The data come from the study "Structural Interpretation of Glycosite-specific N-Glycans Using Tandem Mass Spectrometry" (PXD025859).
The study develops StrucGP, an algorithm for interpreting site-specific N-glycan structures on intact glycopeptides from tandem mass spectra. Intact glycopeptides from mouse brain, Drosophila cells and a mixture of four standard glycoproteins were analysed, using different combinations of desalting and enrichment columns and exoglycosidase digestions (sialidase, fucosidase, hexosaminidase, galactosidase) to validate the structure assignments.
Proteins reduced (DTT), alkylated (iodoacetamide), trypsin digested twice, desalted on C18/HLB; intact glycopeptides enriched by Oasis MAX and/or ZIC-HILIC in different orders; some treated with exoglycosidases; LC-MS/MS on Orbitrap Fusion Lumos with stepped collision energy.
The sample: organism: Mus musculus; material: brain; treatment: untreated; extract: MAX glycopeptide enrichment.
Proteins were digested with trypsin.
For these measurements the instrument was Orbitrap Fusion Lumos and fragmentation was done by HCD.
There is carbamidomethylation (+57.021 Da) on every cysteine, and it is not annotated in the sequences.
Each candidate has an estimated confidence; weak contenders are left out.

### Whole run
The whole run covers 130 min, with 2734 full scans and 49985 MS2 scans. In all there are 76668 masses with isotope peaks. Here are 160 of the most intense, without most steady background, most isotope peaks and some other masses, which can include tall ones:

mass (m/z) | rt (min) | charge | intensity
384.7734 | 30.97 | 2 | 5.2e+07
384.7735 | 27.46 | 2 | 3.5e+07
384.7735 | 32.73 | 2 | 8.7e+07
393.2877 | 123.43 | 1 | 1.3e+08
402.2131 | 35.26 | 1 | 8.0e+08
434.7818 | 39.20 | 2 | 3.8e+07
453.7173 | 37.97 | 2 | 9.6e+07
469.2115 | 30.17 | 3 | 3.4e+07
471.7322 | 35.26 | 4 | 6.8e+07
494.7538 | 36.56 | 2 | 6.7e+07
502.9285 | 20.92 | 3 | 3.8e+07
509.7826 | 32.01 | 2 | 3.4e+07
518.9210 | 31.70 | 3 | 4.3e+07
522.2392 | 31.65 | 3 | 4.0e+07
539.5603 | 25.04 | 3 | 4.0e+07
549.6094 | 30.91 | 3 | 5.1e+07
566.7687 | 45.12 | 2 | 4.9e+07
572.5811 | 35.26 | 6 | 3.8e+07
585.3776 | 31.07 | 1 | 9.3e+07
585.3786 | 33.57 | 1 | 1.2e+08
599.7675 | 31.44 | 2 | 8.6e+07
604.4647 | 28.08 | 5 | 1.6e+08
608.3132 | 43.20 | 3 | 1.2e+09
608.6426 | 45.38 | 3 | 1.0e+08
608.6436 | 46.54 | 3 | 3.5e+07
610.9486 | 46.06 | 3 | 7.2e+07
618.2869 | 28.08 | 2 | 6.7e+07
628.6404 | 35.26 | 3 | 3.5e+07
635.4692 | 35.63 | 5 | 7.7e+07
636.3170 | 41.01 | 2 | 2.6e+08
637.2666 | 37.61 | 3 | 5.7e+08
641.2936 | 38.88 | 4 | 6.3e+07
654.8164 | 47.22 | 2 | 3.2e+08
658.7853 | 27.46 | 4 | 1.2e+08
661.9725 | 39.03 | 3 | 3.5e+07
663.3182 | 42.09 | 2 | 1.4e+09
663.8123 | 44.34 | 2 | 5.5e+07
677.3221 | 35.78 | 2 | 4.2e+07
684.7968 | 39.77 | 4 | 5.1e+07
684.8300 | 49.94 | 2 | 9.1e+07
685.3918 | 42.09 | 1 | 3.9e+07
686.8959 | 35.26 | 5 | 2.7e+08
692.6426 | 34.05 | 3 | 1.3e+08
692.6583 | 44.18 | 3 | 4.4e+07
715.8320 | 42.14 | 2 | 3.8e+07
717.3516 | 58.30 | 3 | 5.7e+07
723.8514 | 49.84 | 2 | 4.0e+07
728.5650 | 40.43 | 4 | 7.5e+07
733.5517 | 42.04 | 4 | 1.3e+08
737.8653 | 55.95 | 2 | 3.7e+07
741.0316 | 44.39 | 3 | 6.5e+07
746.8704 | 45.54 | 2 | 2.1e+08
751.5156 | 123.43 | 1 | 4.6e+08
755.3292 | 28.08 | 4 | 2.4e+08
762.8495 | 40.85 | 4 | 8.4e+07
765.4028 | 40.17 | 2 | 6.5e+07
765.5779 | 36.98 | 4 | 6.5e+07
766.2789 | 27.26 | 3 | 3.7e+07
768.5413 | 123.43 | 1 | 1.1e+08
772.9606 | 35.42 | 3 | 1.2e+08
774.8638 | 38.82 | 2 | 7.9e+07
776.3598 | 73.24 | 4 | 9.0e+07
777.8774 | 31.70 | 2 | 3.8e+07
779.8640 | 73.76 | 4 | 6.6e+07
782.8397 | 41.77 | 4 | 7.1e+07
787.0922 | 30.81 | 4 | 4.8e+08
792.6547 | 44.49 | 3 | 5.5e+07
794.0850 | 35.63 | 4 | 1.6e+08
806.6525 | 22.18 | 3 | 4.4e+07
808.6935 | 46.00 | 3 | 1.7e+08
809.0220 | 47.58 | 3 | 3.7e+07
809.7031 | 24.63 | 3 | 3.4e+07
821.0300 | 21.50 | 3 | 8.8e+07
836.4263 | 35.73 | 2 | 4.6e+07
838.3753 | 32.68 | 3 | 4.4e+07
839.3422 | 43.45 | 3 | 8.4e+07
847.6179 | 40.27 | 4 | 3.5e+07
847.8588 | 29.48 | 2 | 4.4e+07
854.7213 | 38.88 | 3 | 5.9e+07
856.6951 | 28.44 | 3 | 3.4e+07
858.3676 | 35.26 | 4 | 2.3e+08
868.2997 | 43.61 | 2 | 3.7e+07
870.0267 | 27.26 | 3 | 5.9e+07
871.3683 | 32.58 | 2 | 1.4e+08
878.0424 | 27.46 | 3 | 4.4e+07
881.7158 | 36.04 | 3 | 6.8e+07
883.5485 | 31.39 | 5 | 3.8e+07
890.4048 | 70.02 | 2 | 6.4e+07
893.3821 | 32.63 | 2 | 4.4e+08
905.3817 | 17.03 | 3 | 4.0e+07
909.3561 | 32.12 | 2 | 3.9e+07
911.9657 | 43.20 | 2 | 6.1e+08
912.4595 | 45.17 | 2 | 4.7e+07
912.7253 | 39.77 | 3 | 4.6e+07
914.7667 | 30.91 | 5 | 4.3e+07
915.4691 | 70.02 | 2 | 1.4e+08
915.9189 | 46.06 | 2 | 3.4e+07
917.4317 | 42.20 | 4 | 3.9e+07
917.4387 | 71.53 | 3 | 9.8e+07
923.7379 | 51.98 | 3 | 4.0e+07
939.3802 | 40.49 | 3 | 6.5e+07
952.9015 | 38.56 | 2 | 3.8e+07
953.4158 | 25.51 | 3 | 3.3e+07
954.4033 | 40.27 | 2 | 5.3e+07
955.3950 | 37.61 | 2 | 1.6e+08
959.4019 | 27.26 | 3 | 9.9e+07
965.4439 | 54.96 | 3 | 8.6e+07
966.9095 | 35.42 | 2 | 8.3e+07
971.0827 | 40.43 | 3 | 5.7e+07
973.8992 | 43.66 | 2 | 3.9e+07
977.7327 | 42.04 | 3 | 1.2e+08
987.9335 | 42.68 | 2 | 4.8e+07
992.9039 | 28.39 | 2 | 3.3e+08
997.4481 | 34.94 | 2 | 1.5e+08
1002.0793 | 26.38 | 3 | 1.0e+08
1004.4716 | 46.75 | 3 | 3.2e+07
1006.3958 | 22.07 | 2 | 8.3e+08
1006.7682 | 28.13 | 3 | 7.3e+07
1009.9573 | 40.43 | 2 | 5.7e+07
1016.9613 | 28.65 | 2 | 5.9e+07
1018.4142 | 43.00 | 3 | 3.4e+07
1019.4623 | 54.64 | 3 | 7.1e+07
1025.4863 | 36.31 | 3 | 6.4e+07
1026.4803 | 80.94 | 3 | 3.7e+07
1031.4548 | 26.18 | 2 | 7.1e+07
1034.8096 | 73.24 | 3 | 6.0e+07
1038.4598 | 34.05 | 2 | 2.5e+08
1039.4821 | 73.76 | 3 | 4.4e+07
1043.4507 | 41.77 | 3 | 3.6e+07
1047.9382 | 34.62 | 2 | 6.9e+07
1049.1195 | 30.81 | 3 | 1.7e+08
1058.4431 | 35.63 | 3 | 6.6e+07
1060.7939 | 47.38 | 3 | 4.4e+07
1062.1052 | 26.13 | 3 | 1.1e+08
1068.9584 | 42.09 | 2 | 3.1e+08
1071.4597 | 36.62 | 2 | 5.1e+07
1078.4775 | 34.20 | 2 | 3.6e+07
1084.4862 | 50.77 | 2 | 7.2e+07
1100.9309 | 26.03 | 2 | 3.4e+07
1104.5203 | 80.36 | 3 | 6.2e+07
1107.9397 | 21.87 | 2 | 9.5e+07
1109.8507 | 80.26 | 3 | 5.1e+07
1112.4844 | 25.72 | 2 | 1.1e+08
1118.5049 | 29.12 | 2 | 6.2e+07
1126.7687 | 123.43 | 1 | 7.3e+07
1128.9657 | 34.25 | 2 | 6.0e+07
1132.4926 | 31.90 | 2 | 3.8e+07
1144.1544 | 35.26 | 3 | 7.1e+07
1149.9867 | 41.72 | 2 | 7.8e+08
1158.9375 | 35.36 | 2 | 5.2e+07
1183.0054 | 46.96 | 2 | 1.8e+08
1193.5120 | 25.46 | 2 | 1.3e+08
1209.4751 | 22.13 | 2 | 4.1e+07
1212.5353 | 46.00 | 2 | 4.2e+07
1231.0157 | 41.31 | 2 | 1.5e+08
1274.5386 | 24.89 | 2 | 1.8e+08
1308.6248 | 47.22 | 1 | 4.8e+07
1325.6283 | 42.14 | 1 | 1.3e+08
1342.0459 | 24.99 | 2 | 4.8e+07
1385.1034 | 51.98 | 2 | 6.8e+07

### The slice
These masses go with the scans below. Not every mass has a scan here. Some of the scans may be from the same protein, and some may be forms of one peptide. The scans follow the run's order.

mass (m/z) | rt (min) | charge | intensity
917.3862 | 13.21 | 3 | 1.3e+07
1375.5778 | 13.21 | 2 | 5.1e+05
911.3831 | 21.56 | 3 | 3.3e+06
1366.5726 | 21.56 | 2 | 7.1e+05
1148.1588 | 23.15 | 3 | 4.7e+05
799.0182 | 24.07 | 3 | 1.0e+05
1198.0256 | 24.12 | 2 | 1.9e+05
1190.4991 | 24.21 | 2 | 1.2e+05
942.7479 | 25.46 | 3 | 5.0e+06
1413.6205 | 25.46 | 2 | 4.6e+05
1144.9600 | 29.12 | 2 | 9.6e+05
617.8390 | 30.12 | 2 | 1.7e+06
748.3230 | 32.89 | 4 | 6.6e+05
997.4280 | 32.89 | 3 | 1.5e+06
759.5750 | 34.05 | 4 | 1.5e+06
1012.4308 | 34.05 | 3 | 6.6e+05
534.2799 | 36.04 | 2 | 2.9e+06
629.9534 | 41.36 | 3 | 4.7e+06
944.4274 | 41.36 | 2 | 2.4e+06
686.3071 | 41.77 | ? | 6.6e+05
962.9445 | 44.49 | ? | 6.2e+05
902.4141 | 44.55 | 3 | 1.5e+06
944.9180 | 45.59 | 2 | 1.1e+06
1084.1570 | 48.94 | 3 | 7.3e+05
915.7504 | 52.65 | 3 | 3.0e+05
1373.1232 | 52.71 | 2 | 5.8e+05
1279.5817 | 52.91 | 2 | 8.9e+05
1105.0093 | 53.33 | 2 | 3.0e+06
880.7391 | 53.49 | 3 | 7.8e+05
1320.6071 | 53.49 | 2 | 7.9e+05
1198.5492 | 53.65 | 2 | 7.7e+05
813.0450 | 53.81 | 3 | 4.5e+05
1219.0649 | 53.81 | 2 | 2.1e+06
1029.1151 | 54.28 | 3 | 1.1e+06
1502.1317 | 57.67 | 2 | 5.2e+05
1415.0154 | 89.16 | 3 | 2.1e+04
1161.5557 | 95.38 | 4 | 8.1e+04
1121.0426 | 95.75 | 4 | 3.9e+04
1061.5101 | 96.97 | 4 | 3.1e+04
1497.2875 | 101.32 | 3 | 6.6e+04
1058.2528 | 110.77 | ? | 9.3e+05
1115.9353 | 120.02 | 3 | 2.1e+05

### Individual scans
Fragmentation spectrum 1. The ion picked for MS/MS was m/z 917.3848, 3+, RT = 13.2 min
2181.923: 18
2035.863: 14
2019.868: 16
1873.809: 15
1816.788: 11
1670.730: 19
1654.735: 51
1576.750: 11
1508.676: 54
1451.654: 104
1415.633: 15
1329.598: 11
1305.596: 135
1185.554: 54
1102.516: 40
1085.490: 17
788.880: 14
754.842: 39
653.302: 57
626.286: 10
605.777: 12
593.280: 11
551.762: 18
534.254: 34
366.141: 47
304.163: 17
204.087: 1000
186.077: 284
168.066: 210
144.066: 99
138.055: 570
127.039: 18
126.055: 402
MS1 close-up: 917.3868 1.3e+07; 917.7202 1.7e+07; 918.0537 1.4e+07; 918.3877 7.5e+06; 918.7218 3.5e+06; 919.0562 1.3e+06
Match: GGPKN[+1647.6132]DTEER
How sure: 90%
Protein: Neuronal pentraxin-1 (Nptx1, Q62443)
Fragment annotation: HexNAc (204.087) | HexNAc fragment (138.055) | HexNAc-H2O (186.077) | HexNAc-2H2O (168.066) | Y1 (1305.596) | Y1+Fuc (1451.654) | HexNAc fragment (144.066) | b7-NH3 (653.302) | Y2 (1508.676) | Y2+Fuc (1654.735) | HexHexNAc (366.141) | Y0 (1102.516) | Y2++ (754.842) | y4 (534.254) | Y3 (1670.730) | Y0++ (551.762) | y2 (304.163)

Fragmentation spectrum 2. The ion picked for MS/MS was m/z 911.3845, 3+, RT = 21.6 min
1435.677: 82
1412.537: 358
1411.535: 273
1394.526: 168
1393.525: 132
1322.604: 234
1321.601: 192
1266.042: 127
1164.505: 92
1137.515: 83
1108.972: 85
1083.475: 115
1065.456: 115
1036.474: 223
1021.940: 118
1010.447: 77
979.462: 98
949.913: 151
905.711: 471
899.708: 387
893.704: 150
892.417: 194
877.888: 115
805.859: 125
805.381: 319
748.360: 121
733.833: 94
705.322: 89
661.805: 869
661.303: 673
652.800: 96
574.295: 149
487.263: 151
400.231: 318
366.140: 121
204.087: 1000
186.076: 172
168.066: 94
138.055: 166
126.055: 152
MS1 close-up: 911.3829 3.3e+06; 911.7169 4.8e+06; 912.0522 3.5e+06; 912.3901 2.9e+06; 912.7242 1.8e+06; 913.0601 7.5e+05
Match: GGGGNSSSSGSGSGSGSGSPSTGSSGSSSSPGAR
How sure: 90%
Protein: Isoform 3 of Aspartyl/asparaginyl beta-hydroxylase (Asph, Q8BSY0-3) (or a close relative)
Fragment annotation: y15++ isotope (661.805) | y15++ (661.303) | p-NH3+++ (905.711) | b19 isotope (1412.537) | y9 (805.381) | y4 (400.231) | b19 (1411.535) | y15 isotope (1322.604) | y12 (1036.474) | y10 (892.417) | y15 (1321.601) | b19-H2O isotope (1394.526) | y5 (487.263) | y6 (574.295) | b19-H2O (1393.525) | y8 (748.360) | y13 (1137.515)

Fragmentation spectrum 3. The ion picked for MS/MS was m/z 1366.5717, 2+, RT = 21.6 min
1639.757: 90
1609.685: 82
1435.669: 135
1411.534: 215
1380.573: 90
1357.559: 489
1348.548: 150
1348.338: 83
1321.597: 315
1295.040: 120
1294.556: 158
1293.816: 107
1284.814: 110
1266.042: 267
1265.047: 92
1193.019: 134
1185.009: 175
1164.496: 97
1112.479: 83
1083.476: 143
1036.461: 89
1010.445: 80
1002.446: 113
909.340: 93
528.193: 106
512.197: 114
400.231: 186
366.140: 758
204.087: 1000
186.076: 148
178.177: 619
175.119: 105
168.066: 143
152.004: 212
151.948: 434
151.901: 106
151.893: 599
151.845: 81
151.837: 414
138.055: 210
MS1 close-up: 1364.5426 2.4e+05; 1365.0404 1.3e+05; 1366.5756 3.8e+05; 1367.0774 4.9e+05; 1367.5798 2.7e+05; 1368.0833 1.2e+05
The same neutral mass as scan 2, at another charge and at about the same time. The peaks in common include that scan's b19, y4, y12 and y15.
Match: GGGGNSSSSGSGSGSGSGSPSTGSSGSSSSPGAR
How sure: 60%
Protein: Isoform 3 of Aspartyl/asparaginyl beta-hydroxylase (Asph, Q8BSY0-3) (or a close relative), if the peptide is right
Fragment annotation: p-H2O++ (1357.559) | y15 (1321.597) | b19 (1411.534) | y4 (400.231) | y1 (175.119) | y12 (1036.461) | y19 (1609.685)

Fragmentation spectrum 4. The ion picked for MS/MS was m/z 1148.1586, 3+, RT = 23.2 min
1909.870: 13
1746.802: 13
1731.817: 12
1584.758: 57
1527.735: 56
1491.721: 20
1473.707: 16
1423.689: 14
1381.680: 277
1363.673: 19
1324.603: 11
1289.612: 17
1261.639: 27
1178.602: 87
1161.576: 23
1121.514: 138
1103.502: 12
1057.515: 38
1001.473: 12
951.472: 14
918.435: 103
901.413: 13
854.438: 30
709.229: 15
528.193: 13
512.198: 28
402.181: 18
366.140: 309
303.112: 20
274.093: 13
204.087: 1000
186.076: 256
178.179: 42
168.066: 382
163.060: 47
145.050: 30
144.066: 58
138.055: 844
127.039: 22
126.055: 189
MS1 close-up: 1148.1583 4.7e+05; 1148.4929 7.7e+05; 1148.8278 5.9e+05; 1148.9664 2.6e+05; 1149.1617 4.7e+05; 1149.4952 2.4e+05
Match: none found

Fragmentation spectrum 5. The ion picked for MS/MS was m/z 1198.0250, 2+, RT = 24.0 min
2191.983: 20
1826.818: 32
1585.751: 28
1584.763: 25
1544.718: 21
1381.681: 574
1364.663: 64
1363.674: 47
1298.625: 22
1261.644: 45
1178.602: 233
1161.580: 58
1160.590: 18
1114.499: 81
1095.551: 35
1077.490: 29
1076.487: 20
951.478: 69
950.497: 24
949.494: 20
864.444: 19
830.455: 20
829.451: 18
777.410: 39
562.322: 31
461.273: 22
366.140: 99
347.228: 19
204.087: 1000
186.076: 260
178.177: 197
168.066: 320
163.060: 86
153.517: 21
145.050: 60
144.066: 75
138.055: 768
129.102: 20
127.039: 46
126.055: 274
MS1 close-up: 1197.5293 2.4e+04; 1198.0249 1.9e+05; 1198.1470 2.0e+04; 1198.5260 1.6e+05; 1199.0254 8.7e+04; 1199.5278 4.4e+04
Match: LNSSSQTNSLK, glycosylated (about 1216 Da of glycan, composition uncertain)
How sure: 90%
Protein: Neuronal pentraxin-1 (Nptx1, Q62443)
Fragment annotation: HexNAc (204.087) | HexNAc fragment (138.055) | Y1 (1381.681) | HexNAc-2H2O (168.066) | HexNAc-H2O (186.076) | Y0 (1178.602) | HexHexNAc (366.140) | HexNAc fragment (144.066) | y9 (951.478) | y7 (777.410) | y5 (562.322) | Y2 (1584.763) | y4 (461.273) | y1-H2O (129.102) | y8 (864.444) | y3 (347.228)

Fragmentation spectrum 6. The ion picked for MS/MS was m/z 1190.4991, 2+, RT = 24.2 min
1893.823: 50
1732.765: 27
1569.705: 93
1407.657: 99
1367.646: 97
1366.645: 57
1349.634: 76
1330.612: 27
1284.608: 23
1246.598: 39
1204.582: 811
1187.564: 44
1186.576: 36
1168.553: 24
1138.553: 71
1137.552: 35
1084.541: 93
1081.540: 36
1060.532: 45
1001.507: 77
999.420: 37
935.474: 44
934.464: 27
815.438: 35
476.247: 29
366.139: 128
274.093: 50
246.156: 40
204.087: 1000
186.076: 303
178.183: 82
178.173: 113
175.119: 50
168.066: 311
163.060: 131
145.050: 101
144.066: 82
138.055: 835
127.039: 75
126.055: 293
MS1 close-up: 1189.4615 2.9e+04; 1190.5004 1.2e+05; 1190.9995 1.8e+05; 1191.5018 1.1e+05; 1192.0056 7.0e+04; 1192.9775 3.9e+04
Match: GSPANVTEAR plus an N-glycan near 1378 Da; its composition is open
How sure: 90%
Protein: Phospholipid phosphatase 2 (Plpp2, Q9DAX2)
Fragment annotation: HexNAc (204.087) | HexNAc fragment (138.055) | Y1 (1204.582) | HexNAc-2H2O (168.066) | HexNAc-H2O (186.076) | HexHexNAc (366.139) | Y2 (1407.657) | Y3 (1569.705) | HexNAc fragment (144.066) | Y0 (1001.507) | Y5 (1893.823) | y1 (175.119) | y2 (246.156) | y4 (476.247)

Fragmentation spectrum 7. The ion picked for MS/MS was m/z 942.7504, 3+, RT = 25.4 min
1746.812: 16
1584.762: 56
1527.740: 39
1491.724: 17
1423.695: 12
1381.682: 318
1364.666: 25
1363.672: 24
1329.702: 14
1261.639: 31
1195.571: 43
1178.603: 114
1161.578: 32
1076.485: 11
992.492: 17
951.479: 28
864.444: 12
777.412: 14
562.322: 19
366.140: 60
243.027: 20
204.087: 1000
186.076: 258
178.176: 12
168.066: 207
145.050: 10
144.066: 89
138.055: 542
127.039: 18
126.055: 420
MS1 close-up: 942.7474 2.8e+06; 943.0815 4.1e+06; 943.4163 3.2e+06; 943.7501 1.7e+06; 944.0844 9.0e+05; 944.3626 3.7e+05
Match: LNSSSQTNSLK with an N-glycan of about 1648 Da, composition not settled
How sure: 90%
Protein: Neuronal pentraxin-1 (Nptx1, Q62443)
Fragment annotation: HexNAc (204.087) | HexNAc fragment (138.055) | Y1 (1381.682) | HexNAc-H2O (186.076) | HexNAc-2H2O (168.066) | Y0 (1178.603) | HexNAc fragment (144.066) | HexHexNAc (366.140) | Y2 (1584.762) | Y1+Fuc (1527.740) | y9 (951.479) | y5 (562.322) | Y3 (1746.812) | y7 (777.412) | y8 (864.444)

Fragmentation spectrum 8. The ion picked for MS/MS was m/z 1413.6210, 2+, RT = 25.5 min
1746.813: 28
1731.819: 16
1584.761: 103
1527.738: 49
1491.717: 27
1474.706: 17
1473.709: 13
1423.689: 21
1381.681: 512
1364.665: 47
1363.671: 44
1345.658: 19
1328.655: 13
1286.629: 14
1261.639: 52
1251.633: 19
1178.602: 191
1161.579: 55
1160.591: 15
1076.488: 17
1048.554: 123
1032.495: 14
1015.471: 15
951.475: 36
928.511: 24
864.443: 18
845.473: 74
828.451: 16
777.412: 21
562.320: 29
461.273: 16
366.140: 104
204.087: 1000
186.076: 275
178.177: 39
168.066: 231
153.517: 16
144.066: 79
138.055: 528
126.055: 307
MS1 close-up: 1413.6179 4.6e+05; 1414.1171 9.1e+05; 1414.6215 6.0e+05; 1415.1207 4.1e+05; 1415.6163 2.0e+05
Match: LNSSSQTNSLK, glycosylated (about 1648 Da of glycan, composition uncertain)
How sure: 90%
Protein: Neuronal pentraxin-1 (Nptx1, Q62443)
Fragment annotation: HexNAc (204.087) | HexNAc fragment (138.055) | Y1 (1381.681) | HexNAc-H2O (186.076) | HexNAc-2H2O (168.066) | Y0 (1178.602) | HexHexNAc (366.140) | Y2 (1584.761) | HexNAc fragment (144.066) | Y1+Fuc (1527.738) | y9 (951.475) | y5 (562.320) | Y3 (1746.813) | y7 (777.412) | y8 (864.443) | y4 (461.273) | b10-NH3 (1015.471) | b10 (1032.495)

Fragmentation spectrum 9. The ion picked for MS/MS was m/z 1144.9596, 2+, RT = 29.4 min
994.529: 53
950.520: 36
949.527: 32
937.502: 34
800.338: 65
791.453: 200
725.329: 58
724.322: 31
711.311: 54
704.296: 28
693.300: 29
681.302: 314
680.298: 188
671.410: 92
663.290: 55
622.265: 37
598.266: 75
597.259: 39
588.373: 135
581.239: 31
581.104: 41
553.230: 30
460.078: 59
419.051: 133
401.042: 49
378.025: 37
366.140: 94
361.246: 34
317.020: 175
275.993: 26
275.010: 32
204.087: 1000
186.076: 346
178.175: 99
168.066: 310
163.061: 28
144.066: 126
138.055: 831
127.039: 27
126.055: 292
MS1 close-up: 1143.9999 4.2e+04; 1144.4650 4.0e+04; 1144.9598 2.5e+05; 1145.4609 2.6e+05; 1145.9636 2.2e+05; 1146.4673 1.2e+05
Match: unassigned

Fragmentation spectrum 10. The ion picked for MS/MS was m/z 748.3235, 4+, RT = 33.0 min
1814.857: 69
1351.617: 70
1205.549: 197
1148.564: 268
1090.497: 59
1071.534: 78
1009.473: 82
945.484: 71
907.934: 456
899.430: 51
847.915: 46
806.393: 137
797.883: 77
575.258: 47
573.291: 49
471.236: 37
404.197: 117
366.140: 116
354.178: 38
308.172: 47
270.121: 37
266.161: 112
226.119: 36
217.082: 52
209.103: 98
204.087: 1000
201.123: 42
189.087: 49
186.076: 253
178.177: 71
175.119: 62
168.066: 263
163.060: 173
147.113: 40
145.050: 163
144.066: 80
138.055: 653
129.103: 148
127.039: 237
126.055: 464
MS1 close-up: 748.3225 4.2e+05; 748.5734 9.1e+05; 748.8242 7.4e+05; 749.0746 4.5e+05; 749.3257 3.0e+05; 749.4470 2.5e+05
Match: HAVYWN[+1378.4757]SSNQHLR
How sure: 90%
Protein: Ephrin-A3 (Efna3, O08545)
Fragment annotation: HexNAc (204.087) | HexNAc fragment (138.055) | Y1++ (907.934) | HexNAc-2H2O (168.066) | HexNAc-H2O (186.076) | Y0++ (806.393) | HexHexNAc (366.140) | b2 (209.103) | Y2++ (1009.473) | HexNAc fragment (144.066) | Y1 (1814.857) | y1 (175.119) | Y3++ (1090.497) | b3 (308.172) | b4 (471.236)

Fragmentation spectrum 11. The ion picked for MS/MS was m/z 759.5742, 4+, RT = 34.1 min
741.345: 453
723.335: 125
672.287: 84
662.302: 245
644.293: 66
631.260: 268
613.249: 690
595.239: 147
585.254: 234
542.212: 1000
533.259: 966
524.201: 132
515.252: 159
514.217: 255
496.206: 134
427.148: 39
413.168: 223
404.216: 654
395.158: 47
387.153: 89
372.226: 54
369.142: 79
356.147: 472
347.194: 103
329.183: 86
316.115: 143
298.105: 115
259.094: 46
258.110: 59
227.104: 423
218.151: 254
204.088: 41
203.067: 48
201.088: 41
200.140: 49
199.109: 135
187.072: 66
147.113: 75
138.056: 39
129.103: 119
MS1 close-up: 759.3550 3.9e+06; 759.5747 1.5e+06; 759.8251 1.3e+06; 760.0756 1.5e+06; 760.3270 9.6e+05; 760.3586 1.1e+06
Match: SDEENLKEECSSTESTQQEHEDAPGAK
How sure: 60%
Protein: Pleckstrin homology-like domain family B member 1 (Phldb1, Q6PDH0), if the peptide is right
Fragment annotation: y2 (218.151) | y1-H2O (129.103) | y1 (147.113) | y4 (372.226) | y2-H2O (200.140) | b2 (203.067)

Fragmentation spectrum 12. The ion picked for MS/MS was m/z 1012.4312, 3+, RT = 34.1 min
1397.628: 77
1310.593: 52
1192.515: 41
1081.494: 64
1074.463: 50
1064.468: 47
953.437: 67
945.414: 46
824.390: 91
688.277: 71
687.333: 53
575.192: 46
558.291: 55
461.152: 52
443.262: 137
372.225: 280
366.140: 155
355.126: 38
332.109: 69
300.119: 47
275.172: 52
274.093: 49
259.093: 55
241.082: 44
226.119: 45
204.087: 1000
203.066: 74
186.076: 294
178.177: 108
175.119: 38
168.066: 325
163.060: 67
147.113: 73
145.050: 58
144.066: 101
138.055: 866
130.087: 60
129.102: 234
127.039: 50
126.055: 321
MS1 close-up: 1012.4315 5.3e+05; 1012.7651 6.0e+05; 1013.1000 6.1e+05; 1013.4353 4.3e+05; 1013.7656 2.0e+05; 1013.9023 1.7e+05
Match: SDEENLKEECSSTESTQQEHEDAPGAK
How sure: 99%
Protein: Pleckstrin homology-like domain family B member 1 (Phldb1, Q6PDH0)
Fragment annotation: y4 (372.225) | y1-H2O (129.102) | y5 (443.262) | y8 (824.390) | y13 (1397.628) | b2 (203.066) | y1 (147.113) | b6 (688.277) | b3 (332.109) | y9 (953.437) | y10 (1081.494) | y1-NH3 (130.087) | y6 (558.291) | y7 (687.333) | y3 (275.172) | b4 (461.152) | y12 (1310.593) | b9 (1074.463) | y10-NH3 (1064.468) | b8 (945.414) | b5 (575.192) | int(APG) (226.119) | y11-NH3 (1192.515)

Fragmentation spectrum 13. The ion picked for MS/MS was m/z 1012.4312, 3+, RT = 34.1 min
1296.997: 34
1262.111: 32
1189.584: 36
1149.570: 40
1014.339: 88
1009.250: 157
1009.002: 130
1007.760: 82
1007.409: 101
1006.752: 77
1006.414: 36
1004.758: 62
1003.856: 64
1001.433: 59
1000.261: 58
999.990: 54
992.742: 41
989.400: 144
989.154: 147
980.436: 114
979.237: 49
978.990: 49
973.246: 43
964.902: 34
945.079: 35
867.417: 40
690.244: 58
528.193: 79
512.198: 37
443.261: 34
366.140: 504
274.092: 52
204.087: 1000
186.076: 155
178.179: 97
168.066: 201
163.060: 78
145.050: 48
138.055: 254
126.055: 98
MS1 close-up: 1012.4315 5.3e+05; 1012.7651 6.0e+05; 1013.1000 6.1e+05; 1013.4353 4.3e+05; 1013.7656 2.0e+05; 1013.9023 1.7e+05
Match: SDEENLKEECSSTESTQQEHEDAPGAK
How sure: 60%
Protein: Pleckstrin homology-like domain family B member 1 (Phldb1, Q6PDH0), if the peptide is right
Fragment annotation: p-NH3+++ (1006.752) | p-H2O+++ (1006.414) | y25+++ (945.079) | b22++ (1296.997) | y5 (443.261)

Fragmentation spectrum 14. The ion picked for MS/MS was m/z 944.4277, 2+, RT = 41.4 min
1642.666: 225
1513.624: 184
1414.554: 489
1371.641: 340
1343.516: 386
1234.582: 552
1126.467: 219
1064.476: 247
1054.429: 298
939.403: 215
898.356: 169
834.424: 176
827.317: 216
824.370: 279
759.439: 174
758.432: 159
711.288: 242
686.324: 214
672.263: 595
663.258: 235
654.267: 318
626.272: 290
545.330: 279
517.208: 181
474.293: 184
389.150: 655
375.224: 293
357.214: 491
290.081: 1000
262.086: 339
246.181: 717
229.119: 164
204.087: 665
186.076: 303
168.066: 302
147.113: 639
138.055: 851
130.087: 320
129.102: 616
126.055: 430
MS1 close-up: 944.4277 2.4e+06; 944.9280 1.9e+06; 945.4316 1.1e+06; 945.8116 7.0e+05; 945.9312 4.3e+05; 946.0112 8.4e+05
Match: CEVQHGIDDSSDAVEVK
How sure: 99%
Protein: Brevican core protein (Bcan, Q61361)
Fragment annotation: b2 (290.081) | y2 (246.181) | b3 (389.150) | y1 (147.113) | y1-H2O (129.102) | b12++ (672.263) | y12 (1234.582) | y3-H2O (357.214) | b13 (1414.554) | b12 (1343.516) | y13 (1371.641) | a2 (262.086) | y1-NH3 (130.087) | b5 (654.267) | b9 (1054.429) | y3 (375.224) | a5 (626.272) | y5 (545.330) | b7 (824.370) | y10 (1064.476) | b6 (711.288) | b12-H2O++ (663.258) | b15 (1642.666) | b8 (939.403) | y13++ (686.324) | b14 (1513.624) | y4 (474.293) | b4 (517.208) | y8 (834.424) | int(EV) (229.119)

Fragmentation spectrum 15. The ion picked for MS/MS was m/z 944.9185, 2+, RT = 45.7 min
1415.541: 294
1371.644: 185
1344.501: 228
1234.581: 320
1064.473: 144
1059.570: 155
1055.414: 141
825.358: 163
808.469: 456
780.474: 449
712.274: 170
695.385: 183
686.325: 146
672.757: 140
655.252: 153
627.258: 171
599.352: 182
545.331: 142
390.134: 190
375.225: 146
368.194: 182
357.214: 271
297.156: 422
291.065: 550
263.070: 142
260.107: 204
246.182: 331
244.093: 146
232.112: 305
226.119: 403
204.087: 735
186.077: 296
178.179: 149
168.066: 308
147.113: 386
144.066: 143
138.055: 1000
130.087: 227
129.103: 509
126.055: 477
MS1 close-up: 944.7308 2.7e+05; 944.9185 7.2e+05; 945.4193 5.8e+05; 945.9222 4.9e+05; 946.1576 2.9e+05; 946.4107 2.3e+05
Match: no confident match

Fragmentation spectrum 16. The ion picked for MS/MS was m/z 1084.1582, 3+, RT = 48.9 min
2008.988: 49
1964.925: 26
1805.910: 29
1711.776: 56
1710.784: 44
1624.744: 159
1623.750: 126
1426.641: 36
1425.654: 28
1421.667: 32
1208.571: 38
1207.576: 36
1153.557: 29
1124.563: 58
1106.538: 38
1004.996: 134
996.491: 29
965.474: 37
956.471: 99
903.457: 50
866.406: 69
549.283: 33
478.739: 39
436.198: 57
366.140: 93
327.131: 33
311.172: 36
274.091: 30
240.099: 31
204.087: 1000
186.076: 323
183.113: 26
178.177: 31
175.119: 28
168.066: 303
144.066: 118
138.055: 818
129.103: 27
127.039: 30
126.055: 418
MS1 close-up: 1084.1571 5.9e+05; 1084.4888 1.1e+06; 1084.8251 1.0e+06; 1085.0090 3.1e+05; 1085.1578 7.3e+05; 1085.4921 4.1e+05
Match: unidentified

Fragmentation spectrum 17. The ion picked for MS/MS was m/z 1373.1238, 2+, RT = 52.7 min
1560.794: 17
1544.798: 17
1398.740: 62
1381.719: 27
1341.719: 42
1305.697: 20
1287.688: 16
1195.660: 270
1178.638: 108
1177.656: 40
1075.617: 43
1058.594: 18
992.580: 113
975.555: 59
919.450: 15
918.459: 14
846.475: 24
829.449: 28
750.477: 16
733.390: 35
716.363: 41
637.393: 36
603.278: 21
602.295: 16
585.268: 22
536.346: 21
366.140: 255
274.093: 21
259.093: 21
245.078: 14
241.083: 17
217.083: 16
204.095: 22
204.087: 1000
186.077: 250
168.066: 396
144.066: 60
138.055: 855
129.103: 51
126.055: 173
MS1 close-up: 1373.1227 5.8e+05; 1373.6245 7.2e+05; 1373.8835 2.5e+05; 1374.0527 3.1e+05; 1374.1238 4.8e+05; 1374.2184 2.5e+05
Match: QNITYLLK carrying about 1753 Da of N-glycan of unsettled composition
How sure: 90%
Protein: Oligodendrocyte-myelin glycoprotein (Omg, Q63912)
Fragment annotation: HexNAc (204.087) | HexNAc fragment (138.055) | HexNAc-2H2O (168.066) | Y1 (1195.660) | HexHexNAc (366.140) | HexNAc-H2O (186.077) | Y0 (992.580) | Y2 (1398.740) | HexNAc fragment (144.066) | y1-H2O (129.103) | Y1+Fuc (1341.719) | b6-NH3 (716.363) | y5 (637.393) | b6 (733.390) | b7-NH3 (829.449) | b7 (846.475) | y4 (536.346) | b5-NH3 (603.278) | Y3 (1560.794) | Y2+Fuc (1544.798) | b5-H2O (602.295) | y6 (750.477)

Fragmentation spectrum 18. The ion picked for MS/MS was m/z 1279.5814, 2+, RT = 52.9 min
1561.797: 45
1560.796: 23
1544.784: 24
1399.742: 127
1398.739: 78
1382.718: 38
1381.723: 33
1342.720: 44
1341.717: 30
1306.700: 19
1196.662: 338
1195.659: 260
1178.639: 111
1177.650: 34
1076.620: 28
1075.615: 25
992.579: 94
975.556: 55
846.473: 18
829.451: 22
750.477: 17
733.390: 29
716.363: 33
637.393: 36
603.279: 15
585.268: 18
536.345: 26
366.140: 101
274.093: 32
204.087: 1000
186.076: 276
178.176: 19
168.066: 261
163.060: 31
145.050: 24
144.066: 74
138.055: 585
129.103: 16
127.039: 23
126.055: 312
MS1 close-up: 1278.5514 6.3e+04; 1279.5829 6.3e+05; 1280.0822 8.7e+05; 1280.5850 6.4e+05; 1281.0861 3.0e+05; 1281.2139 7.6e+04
Match: QN[+1565.5601]ITYLLK
How sure: 90%
Protein: Oligodendrocyte-myelin glycoprotein (Omg, Q63912)
Fragment annotation: HexNAc (204.087) | HexNAc fragment (138.055) | Y1 isotope (1196.662) | HexNAc-H2O (186.076) | HexNAc-2H2O (168.066) | Y1 (1195.659) | Y2 isotope (1399.742) | HexHexNAc (366.140) | Y0 (992.579) | Y2 (1398.739) | HexNAc fragment (144.066) | Y1+Fuc isotope (1342.720) | y5 (637.393) | b6-NH3 (716.363) | Y1+Fuc (1341.717) | b6 (733.390) | y4 (536.345) | Y2+Fuc (1544.784) | Y3 (1560.796) | b7-NH3 (829.451) | b7 (846.473) | y6 (750.477) | y1-H2O (129.103) | b5-NH3 (603.279)

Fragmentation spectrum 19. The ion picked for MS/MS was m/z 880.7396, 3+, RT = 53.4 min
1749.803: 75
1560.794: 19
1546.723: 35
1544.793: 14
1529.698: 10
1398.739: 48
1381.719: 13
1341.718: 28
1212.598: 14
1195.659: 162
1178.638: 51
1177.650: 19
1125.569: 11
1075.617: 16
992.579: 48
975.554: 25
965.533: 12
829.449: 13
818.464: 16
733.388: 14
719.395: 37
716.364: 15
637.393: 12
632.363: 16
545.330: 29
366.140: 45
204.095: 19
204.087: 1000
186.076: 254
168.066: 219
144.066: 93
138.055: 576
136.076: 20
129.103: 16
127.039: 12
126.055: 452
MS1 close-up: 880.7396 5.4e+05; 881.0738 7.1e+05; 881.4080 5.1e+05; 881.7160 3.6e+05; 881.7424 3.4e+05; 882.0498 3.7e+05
Match: QN[+1647.6132]ITYLLK
How sure: 90%
Protein: Oligodendrocyte-myelin glycoprotein (Omg, Q63912)
Fragment annotation: HexNAc (204.087) | HexNAc fragment (138.055) | HexNAc-H2O (186.076) | HexNAc-2H2O (168.066) | Y1 (1195.659) | HexNAc fragment (144.066) | Y0 (992.579) | Y2 (1398.739) | HexHexNAc (366.140) | Y1+Fuc (1341.718) | immonium Y (136.076) | Y3 (1560.794) | y1-H2O (129.103) | b6-NH3 (716.364) | b6 (733.388) | Y2+Fuc (1544.793) | b7-NH3 (829.449) | y5 (637.393)

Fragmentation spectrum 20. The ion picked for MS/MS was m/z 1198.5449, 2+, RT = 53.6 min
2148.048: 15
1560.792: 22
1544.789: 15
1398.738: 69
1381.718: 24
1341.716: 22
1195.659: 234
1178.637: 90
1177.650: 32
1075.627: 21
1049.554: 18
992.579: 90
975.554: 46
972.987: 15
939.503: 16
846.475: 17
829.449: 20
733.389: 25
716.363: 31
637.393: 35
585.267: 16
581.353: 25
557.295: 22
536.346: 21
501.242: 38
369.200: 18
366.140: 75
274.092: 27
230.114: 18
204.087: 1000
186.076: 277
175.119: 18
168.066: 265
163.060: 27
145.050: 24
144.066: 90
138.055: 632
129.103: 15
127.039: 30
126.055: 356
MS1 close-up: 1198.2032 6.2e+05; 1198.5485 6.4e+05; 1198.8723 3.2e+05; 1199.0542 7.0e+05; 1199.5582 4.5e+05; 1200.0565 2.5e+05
Match: QN[+1403.5073]ITYLLK
How sure: 90%
Protein: Oligodendrocyte-myelin glycoprotein (Omg, Q63912)
Fragment annotation: HexNAc (204.087) | HexNAc fragment (138.055) | HexNAc-H2O (186.076) | HexNAc-2H2O (168.066) | Y1 (1195.659) | Y0 (992.579) | HexNAc fragment (144.066) | HexHexNAc (366.140) | Y2 (1398.738) | y5 (637.393) | b6-NH3 (716.363) | b6 (733.389) | Y3 (1560.792) | Y1+Fuc (1341.716) | y4 (536.346) | b7-NH3 (829.449) | b7 (846.475) | Y2+Fuc (1544.789) | y1-H2O (129.103)

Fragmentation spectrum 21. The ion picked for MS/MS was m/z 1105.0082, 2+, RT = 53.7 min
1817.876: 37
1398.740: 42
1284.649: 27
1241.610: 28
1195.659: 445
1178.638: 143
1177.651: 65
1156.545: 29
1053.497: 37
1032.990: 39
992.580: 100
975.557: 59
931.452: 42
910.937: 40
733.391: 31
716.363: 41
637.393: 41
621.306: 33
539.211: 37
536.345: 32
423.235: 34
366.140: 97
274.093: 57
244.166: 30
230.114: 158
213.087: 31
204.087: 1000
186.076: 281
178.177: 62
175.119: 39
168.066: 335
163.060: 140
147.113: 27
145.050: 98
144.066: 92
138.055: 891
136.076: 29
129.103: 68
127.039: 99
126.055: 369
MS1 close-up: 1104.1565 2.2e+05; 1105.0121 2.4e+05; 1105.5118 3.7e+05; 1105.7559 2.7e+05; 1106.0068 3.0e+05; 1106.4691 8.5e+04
Match: QNITYLLK plus an N-glycan near 1216 Da; its composition is open
How sure: 90%
Protein: Oligodendrocyte-myelin glycoprotein (Omg, Q63912)
Fragment annotation: HexNAc (204.087) | HexNAc fragment (138.055) | Y1 (1195.659) | HexNAc-2H2O (168.066) | HexNAc-H2O (186.076) | Y0 (992.580) | HexHexNAc (366.140) | HexNAc fragment (144.066) | y1-H2O (129.103) | Y2 (1398.740) | y5 (637.393) | b6-NH3 (716.363) | y4 (536.345) | b6 (733.391) | immonium Y (136.076) | y1 (147.113)

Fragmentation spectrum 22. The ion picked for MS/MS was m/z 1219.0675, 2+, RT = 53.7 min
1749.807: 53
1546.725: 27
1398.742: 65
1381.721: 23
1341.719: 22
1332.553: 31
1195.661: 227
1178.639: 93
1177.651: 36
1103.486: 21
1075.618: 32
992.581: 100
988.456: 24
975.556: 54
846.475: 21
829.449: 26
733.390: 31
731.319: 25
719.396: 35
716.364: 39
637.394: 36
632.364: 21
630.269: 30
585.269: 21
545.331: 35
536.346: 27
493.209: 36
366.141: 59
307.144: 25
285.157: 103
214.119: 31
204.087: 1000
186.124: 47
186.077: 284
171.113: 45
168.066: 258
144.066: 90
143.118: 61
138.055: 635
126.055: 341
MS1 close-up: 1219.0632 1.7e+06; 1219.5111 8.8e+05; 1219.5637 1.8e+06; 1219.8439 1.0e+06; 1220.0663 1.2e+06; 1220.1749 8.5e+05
Match: QN[+1444.5339]ITYLLK
How sure: 90%
Protein: Oligodendrocyte-myelin glycoprotein (Omg, Q63912)
Fragment annotation: HexNAc (204.087) | HexNAc fragment (138.055) | HexNAc-H2O (186.077) | HexNAc-2H2O (168.066) | Y1 (1195.661) | Y0 (992.581) | HexNAc fragment (144.066) | Y2 (1398.742) | HexHexNAc (366.141) | b6-NH3 (716.364) | y5 (637.394) | b6 (733.390) | y4 (536.346) | b7-NH3 (829.449) | Y1+Fuc (1341.719) | b7 (846.475)

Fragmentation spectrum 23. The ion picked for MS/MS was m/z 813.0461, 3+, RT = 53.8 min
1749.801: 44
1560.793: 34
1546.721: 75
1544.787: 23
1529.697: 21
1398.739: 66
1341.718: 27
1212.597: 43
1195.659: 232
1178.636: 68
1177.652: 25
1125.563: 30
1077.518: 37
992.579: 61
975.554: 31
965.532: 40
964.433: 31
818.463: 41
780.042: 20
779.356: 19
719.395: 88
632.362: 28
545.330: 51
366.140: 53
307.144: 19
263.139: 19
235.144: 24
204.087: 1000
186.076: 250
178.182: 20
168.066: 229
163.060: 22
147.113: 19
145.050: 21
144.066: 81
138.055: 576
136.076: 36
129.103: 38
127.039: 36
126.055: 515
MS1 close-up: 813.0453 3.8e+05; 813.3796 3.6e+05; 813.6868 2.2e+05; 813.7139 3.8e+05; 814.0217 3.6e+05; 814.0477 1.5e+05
Match: no confident match

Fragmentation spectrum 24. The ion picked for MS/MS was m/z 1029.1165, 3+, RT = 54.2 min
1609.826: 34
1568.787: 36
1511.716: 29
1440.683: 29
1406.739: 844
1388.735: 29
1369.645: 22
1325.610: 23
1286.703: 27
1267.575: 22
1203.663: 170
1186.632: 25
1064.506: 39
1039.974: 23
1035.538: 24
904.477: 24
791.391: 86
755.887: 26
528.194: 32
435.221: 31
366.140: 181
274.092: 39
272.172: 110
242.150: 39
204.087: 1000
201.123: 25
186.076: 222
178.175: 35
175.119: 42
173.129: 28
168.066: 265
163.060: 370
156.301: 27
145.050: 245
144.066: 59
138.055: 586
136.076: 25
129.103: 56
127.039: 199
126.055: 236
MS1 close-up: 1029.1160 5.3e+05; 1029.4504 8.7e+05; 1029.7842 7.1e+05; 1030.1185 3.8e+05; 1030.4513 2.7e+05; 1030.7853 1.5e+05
Match: SLEVLNLSSNK, glycosylated (about 1882 Da of glycan, composition uncertain)
How sure: 90%
Protein: Oligodendrocyte-myelin glycoprotein (Omg, Q63912)
Fragment annotation: HexNAc (204.087) | Y1 (1406.739) | HexNAc fragment (138.055) | HexNAc-2H2O (168.066) | HexNAc-H2O (186.076) | HexHexNAc (366.140) | Y0 (1203.663) | HexNAc fragment (144.066) | y1-H2O (129.103) | NeuAc-H2O (274.092) | Y2 (1609.826) | Hex2HexNAc (528.194) | y4 (435.221) | a2 (173.129) | b2 (201.123)

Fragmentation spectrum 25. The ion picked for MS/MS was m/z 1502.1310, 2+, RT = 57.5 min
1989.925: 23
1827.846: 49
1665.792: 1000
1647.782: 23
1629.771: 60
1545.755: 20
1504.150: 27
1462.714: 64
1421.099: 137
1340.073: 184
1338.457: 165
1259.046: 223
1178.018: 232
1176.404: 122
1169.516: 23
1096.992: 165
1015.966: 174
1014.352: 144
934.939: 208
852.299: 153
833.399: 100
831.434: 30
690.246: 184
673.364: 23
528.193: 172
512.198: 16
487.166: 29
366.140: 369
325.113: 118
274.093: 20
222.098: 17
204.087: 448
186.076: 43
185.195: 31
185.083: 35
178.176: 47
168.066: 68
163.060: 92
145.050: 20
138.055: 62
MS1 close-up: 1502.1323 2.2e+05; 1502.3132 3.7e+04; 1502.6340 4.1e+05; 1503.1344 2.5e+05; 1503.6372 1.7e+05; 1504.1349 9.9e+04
Match: none found

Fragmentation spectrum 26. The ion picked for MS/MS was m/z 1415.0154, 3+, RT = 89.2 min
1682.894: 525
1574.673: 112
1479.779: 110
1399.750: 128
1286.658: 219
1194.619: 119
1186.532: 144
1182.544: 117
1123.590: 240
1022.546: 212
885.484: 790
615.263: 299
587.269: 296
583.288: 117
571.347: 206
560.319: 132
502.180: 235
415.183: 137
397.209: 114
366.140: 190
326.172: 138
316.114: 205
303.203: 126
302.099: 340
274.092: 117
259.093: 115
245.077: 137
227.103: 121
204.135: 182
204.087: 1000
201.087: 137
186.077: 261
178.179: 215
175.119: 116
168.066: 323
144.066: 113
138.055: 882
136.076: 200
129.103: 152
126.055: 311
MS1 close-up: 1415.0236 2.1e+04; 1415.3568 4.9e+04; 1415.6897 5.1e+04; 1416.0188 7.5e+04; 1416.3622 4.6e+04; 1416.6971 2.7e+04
Match: AEDEGIICVEGMAGGAVHIDYNCVPSVIYTHPEVAWVGK
How sure: 75%
Could also be: AEDEGILCVEGMAGGAVHIDYNCVPSVIYTHPEVAWVGK (prob. 15%)
Leucine and isoleucine cannot be told apart here.
Protein: Dihydrolipoyl dehydrogenase, mitochondrial (Dld, O08749)
Fragment annotation, assuming the first: y8 (885.484) | y15 (1682.894) | int(DEG) (302.099) | b6 (615.263) | a6 (587.269) | y10 (1123.590) | b5 (502.180) | y11 (1286.658) | y9 (1022.546) | b3 (316.114) | immonium Y (136.076) | y2 (204.135) | y1-H2O (129.103) | int(PEV) (326.172) | b2 (201.087) | int(DEGI) (415.183) | y5 (560.319) | y12 (1399.750) | y3 (303.203) | int(PEVAW) (583.288) | int(PEVA) (397.209)

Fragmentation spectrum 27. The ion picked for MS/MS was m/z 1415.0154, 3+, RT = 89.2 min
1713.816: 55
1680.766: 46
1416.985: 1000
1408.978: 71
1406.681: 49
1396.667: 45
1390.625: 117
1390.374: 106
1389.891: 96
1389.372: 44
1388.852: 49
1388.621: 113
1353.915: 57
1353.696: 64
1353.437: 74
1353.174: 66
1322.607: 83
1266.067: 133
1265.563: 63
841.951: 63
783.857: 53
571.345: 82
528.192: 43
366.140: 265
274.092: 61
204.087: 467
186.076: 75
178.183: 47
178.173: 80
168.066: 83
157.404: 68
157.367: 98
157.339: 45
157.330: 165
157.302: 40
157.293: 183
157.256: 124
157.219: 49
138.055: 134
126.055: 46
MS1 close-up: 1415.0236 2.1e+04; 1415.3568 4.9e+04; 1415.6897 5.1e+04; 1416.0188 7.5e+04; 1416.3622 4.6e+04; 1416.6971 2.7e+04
Match: MTHGEELGSEM[+15.9949]HQDSVVLTYLEGLLMHQAAGGSGTAVDKK
How sure: 35%
Could also be: AEDEGIICVEGMAGGAVHIDYNCVPSVIYTHPEVAWVGK (prob. 20%)
Different peptides fit this precursor.
Fragment annotation, assuming the first: p-H2O+++ (1408.978)

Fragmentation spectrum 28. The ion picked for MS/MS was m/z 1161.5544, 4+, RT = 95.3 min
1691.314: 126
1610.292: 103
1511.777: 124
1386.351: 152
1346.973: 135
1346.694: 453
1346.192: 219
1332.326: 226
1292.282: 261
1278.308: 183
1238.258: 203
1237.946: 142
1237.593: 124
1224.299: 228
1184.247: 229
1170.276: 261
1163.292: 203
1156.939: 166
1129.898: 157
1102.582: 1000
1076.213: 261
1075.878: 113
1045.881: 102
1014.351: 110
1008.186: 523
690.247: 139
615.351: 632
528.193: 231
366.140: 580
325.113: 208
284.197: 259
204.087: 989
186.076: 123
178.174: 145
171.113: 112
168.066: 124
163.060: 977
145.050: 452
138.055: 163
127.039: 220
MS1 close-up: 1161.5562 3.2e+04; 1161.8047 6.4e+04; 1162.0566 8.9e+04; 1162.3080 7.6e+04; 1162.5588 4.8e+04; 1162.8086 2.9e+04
Match: no confident match

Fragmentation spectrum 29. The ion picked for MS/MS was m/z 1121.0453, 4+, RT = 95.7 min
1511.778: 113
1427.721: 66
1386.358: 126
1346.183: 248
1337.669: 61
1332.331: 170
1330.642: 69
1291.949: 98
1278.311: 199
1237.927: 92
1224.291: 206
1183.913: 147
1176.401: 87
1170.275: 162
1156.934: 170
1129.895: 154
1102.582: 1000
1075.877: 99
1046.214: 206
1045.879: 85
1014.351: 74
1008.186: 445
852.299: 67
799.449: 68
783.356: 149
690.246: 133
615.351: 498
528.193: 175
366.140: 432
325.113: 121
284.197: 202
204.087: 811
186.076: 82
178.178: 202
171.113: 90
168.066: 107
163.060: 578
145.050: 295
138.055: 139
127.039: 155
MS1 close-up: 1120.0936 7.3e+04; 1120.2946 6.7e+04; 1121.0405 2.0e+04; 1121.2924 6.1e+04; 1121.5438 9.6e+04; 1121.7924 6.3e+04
Match: no reliable match

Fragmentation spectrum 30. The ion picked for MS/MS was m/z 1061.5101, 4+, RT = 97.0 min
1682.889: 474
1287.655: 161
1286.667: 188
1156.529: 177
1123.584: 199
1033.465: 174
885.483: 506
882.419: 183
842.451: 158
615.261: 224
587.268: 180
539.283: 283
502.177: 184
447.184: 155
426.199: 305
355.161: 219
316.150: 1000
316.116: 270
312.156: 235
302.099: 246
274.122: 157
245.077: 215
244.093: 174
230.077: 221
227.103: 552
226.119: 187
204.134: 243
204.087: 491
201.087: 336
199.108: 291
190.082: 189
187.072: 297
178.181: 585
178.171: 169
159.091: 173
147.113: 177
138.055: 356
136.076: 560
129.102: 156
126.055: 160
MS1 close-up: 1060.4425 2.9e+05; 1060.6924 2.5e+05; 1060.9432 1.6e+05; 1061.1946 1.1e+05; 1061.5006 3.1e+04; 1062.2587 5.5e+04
Match: AEDEGIICVEGMAGGAVHIDYNCVPSVIYTHPEVAWVGK
How sure: 75%
Could also be: AEDEGILCVEGMAGGAVHIDYNCVPSVIYTHPEVAWVGK (prob. 15%)
Leucine and isoleucine cannot be told apart here.
Protein: Dihydrolipoyl dehydrogenase, mitochondrial (Dld, O08749)
Fragment annotation, assuming the first: immonium Y (136.076) | y8 (885.483) | y15 (1682.889) | b2 (201.087) | b3 (316.116) | int(DEG) (302.099) | y2 (204.134) | b6 (615.261) | y10 (1123.584) | y11 (1286.667) | b5 (502.177) | a6 (587.268) | y1 (147.113) | immonium W (159.091) | y1-H2O (129.102)

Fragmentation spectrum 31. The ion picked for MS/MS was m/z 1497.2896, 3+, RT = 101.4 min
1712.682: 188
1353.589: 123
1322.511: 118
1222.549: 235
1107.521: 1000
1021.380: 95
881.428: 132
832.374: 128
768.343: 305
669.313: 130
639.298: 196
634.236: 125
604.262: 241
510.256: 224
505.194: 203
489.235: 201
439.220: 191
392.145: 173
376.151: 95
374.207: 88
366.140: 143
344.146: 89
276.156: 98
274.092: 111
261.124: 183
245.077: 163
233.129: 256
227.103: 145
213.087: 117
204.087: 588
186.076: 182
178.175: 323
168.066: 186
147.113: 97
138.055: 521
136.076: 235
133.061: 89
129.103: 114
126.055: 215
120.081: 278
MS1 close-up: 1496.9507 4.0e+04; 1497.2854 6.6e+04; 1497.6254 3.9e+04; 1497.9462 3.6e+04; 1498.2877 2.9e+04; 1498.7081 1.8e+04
Match: EDFFPDYEENGTDLSGGGDP[+15.9949]YLDDIDDEMDPEIEEAYEK
How sure: 35%
Could also be: EDFFPDYEENGTDLSGGGDPYLDDIDDEM[+15.9949]DPEIEEAYEK (prob. 30%); EDFFP[+15.9949]DYEENGTDLSGGGDPYLDDIDDEMDPEIEEAYEK (prob. 25%)
The fragments leave the site open.
Protein: Polyadenylate-binding protein-interacting protein 1 (PAIP1, A5PKG2, Bos taurus)
Fragment annotation, assuming the first: y9 (1107.521) | y6 (768.343) | immonium F (120.081) | y10 (1222.549) | immonium Y (136.076) | y4 (510.256) | int(PDYE) (505.194) | y5 (639.298) | y3 (439.220) | y14 (1712.682) | b3 (392.145) | b2 (245.077) | int(PE) (227.103) | y7 (881.428) | int(PEIEEA) (669.313) | int(PDYEE) (634.236) | y11 (1353.589) | int(PD) (213.087) | y1-H2O (129.103) | y2 (276.156) | y1 (147.113) | int(PDY) (376.151) | int(LDD) (344.146)

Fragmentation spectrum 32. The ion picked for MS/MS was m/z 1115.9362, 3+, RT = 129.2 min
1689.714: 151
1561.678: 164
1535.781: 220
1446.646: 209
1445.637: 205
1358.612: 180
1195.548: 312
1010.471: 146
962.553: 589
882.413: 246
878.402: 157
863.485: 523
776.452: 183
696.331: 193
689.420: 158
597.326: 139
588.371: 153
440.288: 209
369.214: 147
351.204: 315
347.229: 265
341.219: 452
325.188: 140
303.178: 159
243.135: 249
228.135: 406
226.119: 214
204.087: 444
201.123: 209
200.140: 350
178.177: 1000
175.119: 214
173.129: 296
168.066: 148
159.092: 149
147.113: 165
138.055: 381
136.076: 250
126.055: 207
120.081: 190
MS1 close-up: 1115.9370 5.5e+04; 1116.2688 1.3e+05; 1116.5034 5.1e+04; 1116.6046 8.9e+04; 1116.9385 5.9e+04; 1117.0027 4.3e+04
Match: NILVATGSEVTPFPGITIDEDTIVSSTGALSLK
How sure: 90%
Protein: Dihydrolipoyl dehydrogenase, mitochondrial (Dld, O08749)
Fragment annotation: y10 (962.553) | y9 (863.485) | b3 (341.219) | b2 (228.135) | a2 (200.140) | y3 (347.229) | y15 (1535.781) | b4 (440.288) | immonium F (120.081) | y8 (776.452) | y1 (147.113) | y7 (689.420) | y6 (588.371) | int(PGIT) (369.214) | int(PGITID) (597.326)
Likely interfering peptide: TVNDLEDSYGQQWTYEQR/2 at m/z 1116.50, with y1 (175.119) | b2 (201.123) | y2 (303.178) | y5 (696.331) | y6 (882.413) | y7 (1010.471) | y9 (1195.548) | y10 (1358.612) | y11 (1445.637) | y13 (1689.714)

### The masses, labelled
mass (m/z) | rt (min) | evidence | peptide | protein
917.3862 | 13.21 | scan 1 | GGPKN[+1647.6132]DTEER | Nptx1
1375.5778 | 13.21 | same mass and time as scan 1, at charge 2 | GGPKN[+1647.6132]DTEER | Nptx1
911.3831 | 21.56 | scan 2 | GGGGNSSSSGSGSGSGSGSPSTGSSGSSSSPGAR | Asph (or a close relative)
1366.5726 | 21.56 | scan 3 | GGGGNSSSSGSGSGSGSGSPSTGSSGSSSSPGAR (uncertain) | Asph (or a close relative), if the peptide is right
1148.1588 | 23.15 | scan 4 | no label | -
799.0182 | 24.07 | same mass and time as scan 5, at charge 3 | LNSSSQTNSLK carrying about 1216 Da of N-glycan of unsettled composition | Nptx1
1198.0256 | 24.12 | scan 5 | LNSSSQTNSLK plus an N-glycan near 1216 Da; its composition is open | Nptx1
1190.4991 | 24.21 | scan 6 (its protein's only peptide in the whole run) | GSPANVTEAR with an N-glycan of about 1378 Da, composition not settled | Plpp2 (rests on one peptide)
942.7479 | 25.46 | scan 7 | LNSSSQTNSLK, glycosylated (about 1648 Da of glycan, composition uncertain) | Nptx1
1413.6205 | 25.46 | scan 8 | LNSSSQTNSLK carrying about 1648 Da of N-glycan of unsettled composition | Nptx1
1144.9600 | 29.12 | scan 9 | no label | -
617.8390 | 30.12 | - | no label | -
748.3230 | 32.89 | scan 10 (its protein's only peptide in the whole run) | HAVYWN[+1378.4757]SSNQHLR | Efna3 (rests on one peptide)
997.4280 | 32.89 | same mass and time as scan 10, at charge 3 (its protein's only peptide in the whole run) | HAVYWN[+1378.4757]SSNQHLR | Efna3 (rests on one peptide)
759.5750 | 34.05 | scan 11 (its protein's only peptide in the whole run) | SDEENLKEECSSTESTQQEHEDAPGAK (uncertain) | Phldb1, if the peptide is right (rests on one peptide)
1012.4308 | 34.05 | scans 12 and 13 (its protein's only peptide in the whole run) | SDEENLKEECSSTESTQQEHEDAPGAK | Phldb1 (rests on one peptide)
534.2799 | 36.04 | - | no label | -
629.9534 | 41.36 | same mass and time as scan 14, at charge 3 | CEVQHGIDDSSDAVEVK | Bcan
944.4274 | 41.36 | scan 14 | CEVQHGIDDSSDAVEVK | Bcan
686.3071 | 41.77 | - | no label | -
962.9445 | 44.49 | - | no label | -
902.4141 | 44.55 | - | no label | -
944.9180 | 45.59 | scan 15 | no label | -
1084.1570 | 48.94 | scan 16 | no label | -
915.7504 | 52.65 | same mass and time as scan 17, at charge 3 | QNITYLLK plus an N-glycan near 1753 Da; its composition is open | Omg
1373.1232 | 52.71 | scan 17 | QNITYLLK with an N-glycan of about 1753 Da, composition not settled | Omg
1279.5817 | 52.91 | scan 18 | QN[+1565.5601]ITYLLK | Omg
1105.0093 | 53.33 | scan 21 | QNITYLLK carrying about 1216 Da of N-glycan of unsettled composition | Omg
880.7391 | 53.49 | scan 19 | QN[+1647.6132]ITYLLK | Omg
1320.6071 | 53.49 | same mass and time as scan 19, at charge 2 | QN[+1647.6132]ITYLLK | Omg
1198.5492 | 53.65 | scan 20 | QN[+1403.5073]ITYLLK | Omg
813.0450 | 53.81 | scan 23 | no label | -
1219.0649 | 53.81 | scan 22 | QN[+1444.5339]ITYLLK | Omg
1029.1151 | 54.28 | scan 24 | SLEVLNLSSNK with an N-glycan of about 1882 Da, composition not settled | Omg
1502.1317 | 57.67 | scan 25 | no label | -
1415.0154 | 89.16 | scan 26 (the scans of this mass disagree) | AEDEGIICVEGMAGGAVHIDYNCVPSVIYTHPEVAWVGK (I or L uncertain) | Dld
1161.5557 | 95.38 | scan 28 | no label | -
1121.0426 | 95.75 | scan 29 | no label | -
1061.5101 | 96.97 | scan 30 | AEDEGIICVEGMAGGAVHIDYNCVPSVIYTHPEVAWVGK (I or L uncertain) | Dld
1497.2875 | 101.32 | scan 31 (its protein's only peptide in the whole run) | EDFFPDYEENGTDLSGGGDP[+15.9949]YLDDIDDEMDPEIEEAYEK (site uncertain) | PAIP1 (rests on one peptide)
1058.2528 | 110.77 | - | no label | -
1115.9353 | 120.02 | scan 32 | NILVATGSEVTPFPGITIDEDTIVSSTGALSLK | Dld

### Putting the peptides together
- Scans 1, 5, 7 and 8: 2 peptides of Neuronal pentraxin-1 (Nptx1, Q62443). These scans cover residues 153-163 and 189-198 of its 432 residues.
- Scans 17, 18, 19, 20, 21, 22 and 24: 2 peptides of Oligodendrocyte-myelin glycoprotein (Omg, Q63912). These scans cover residues 147-157 and 233-240 of its 440 residues.
- Scans 26, 30 and 32: 2 peptides of Dihydrolipoyl dehydrogenase, mitochondrial (Dld, O08749). These scans cover residues 178-210 and 366-404 of its 509 residues.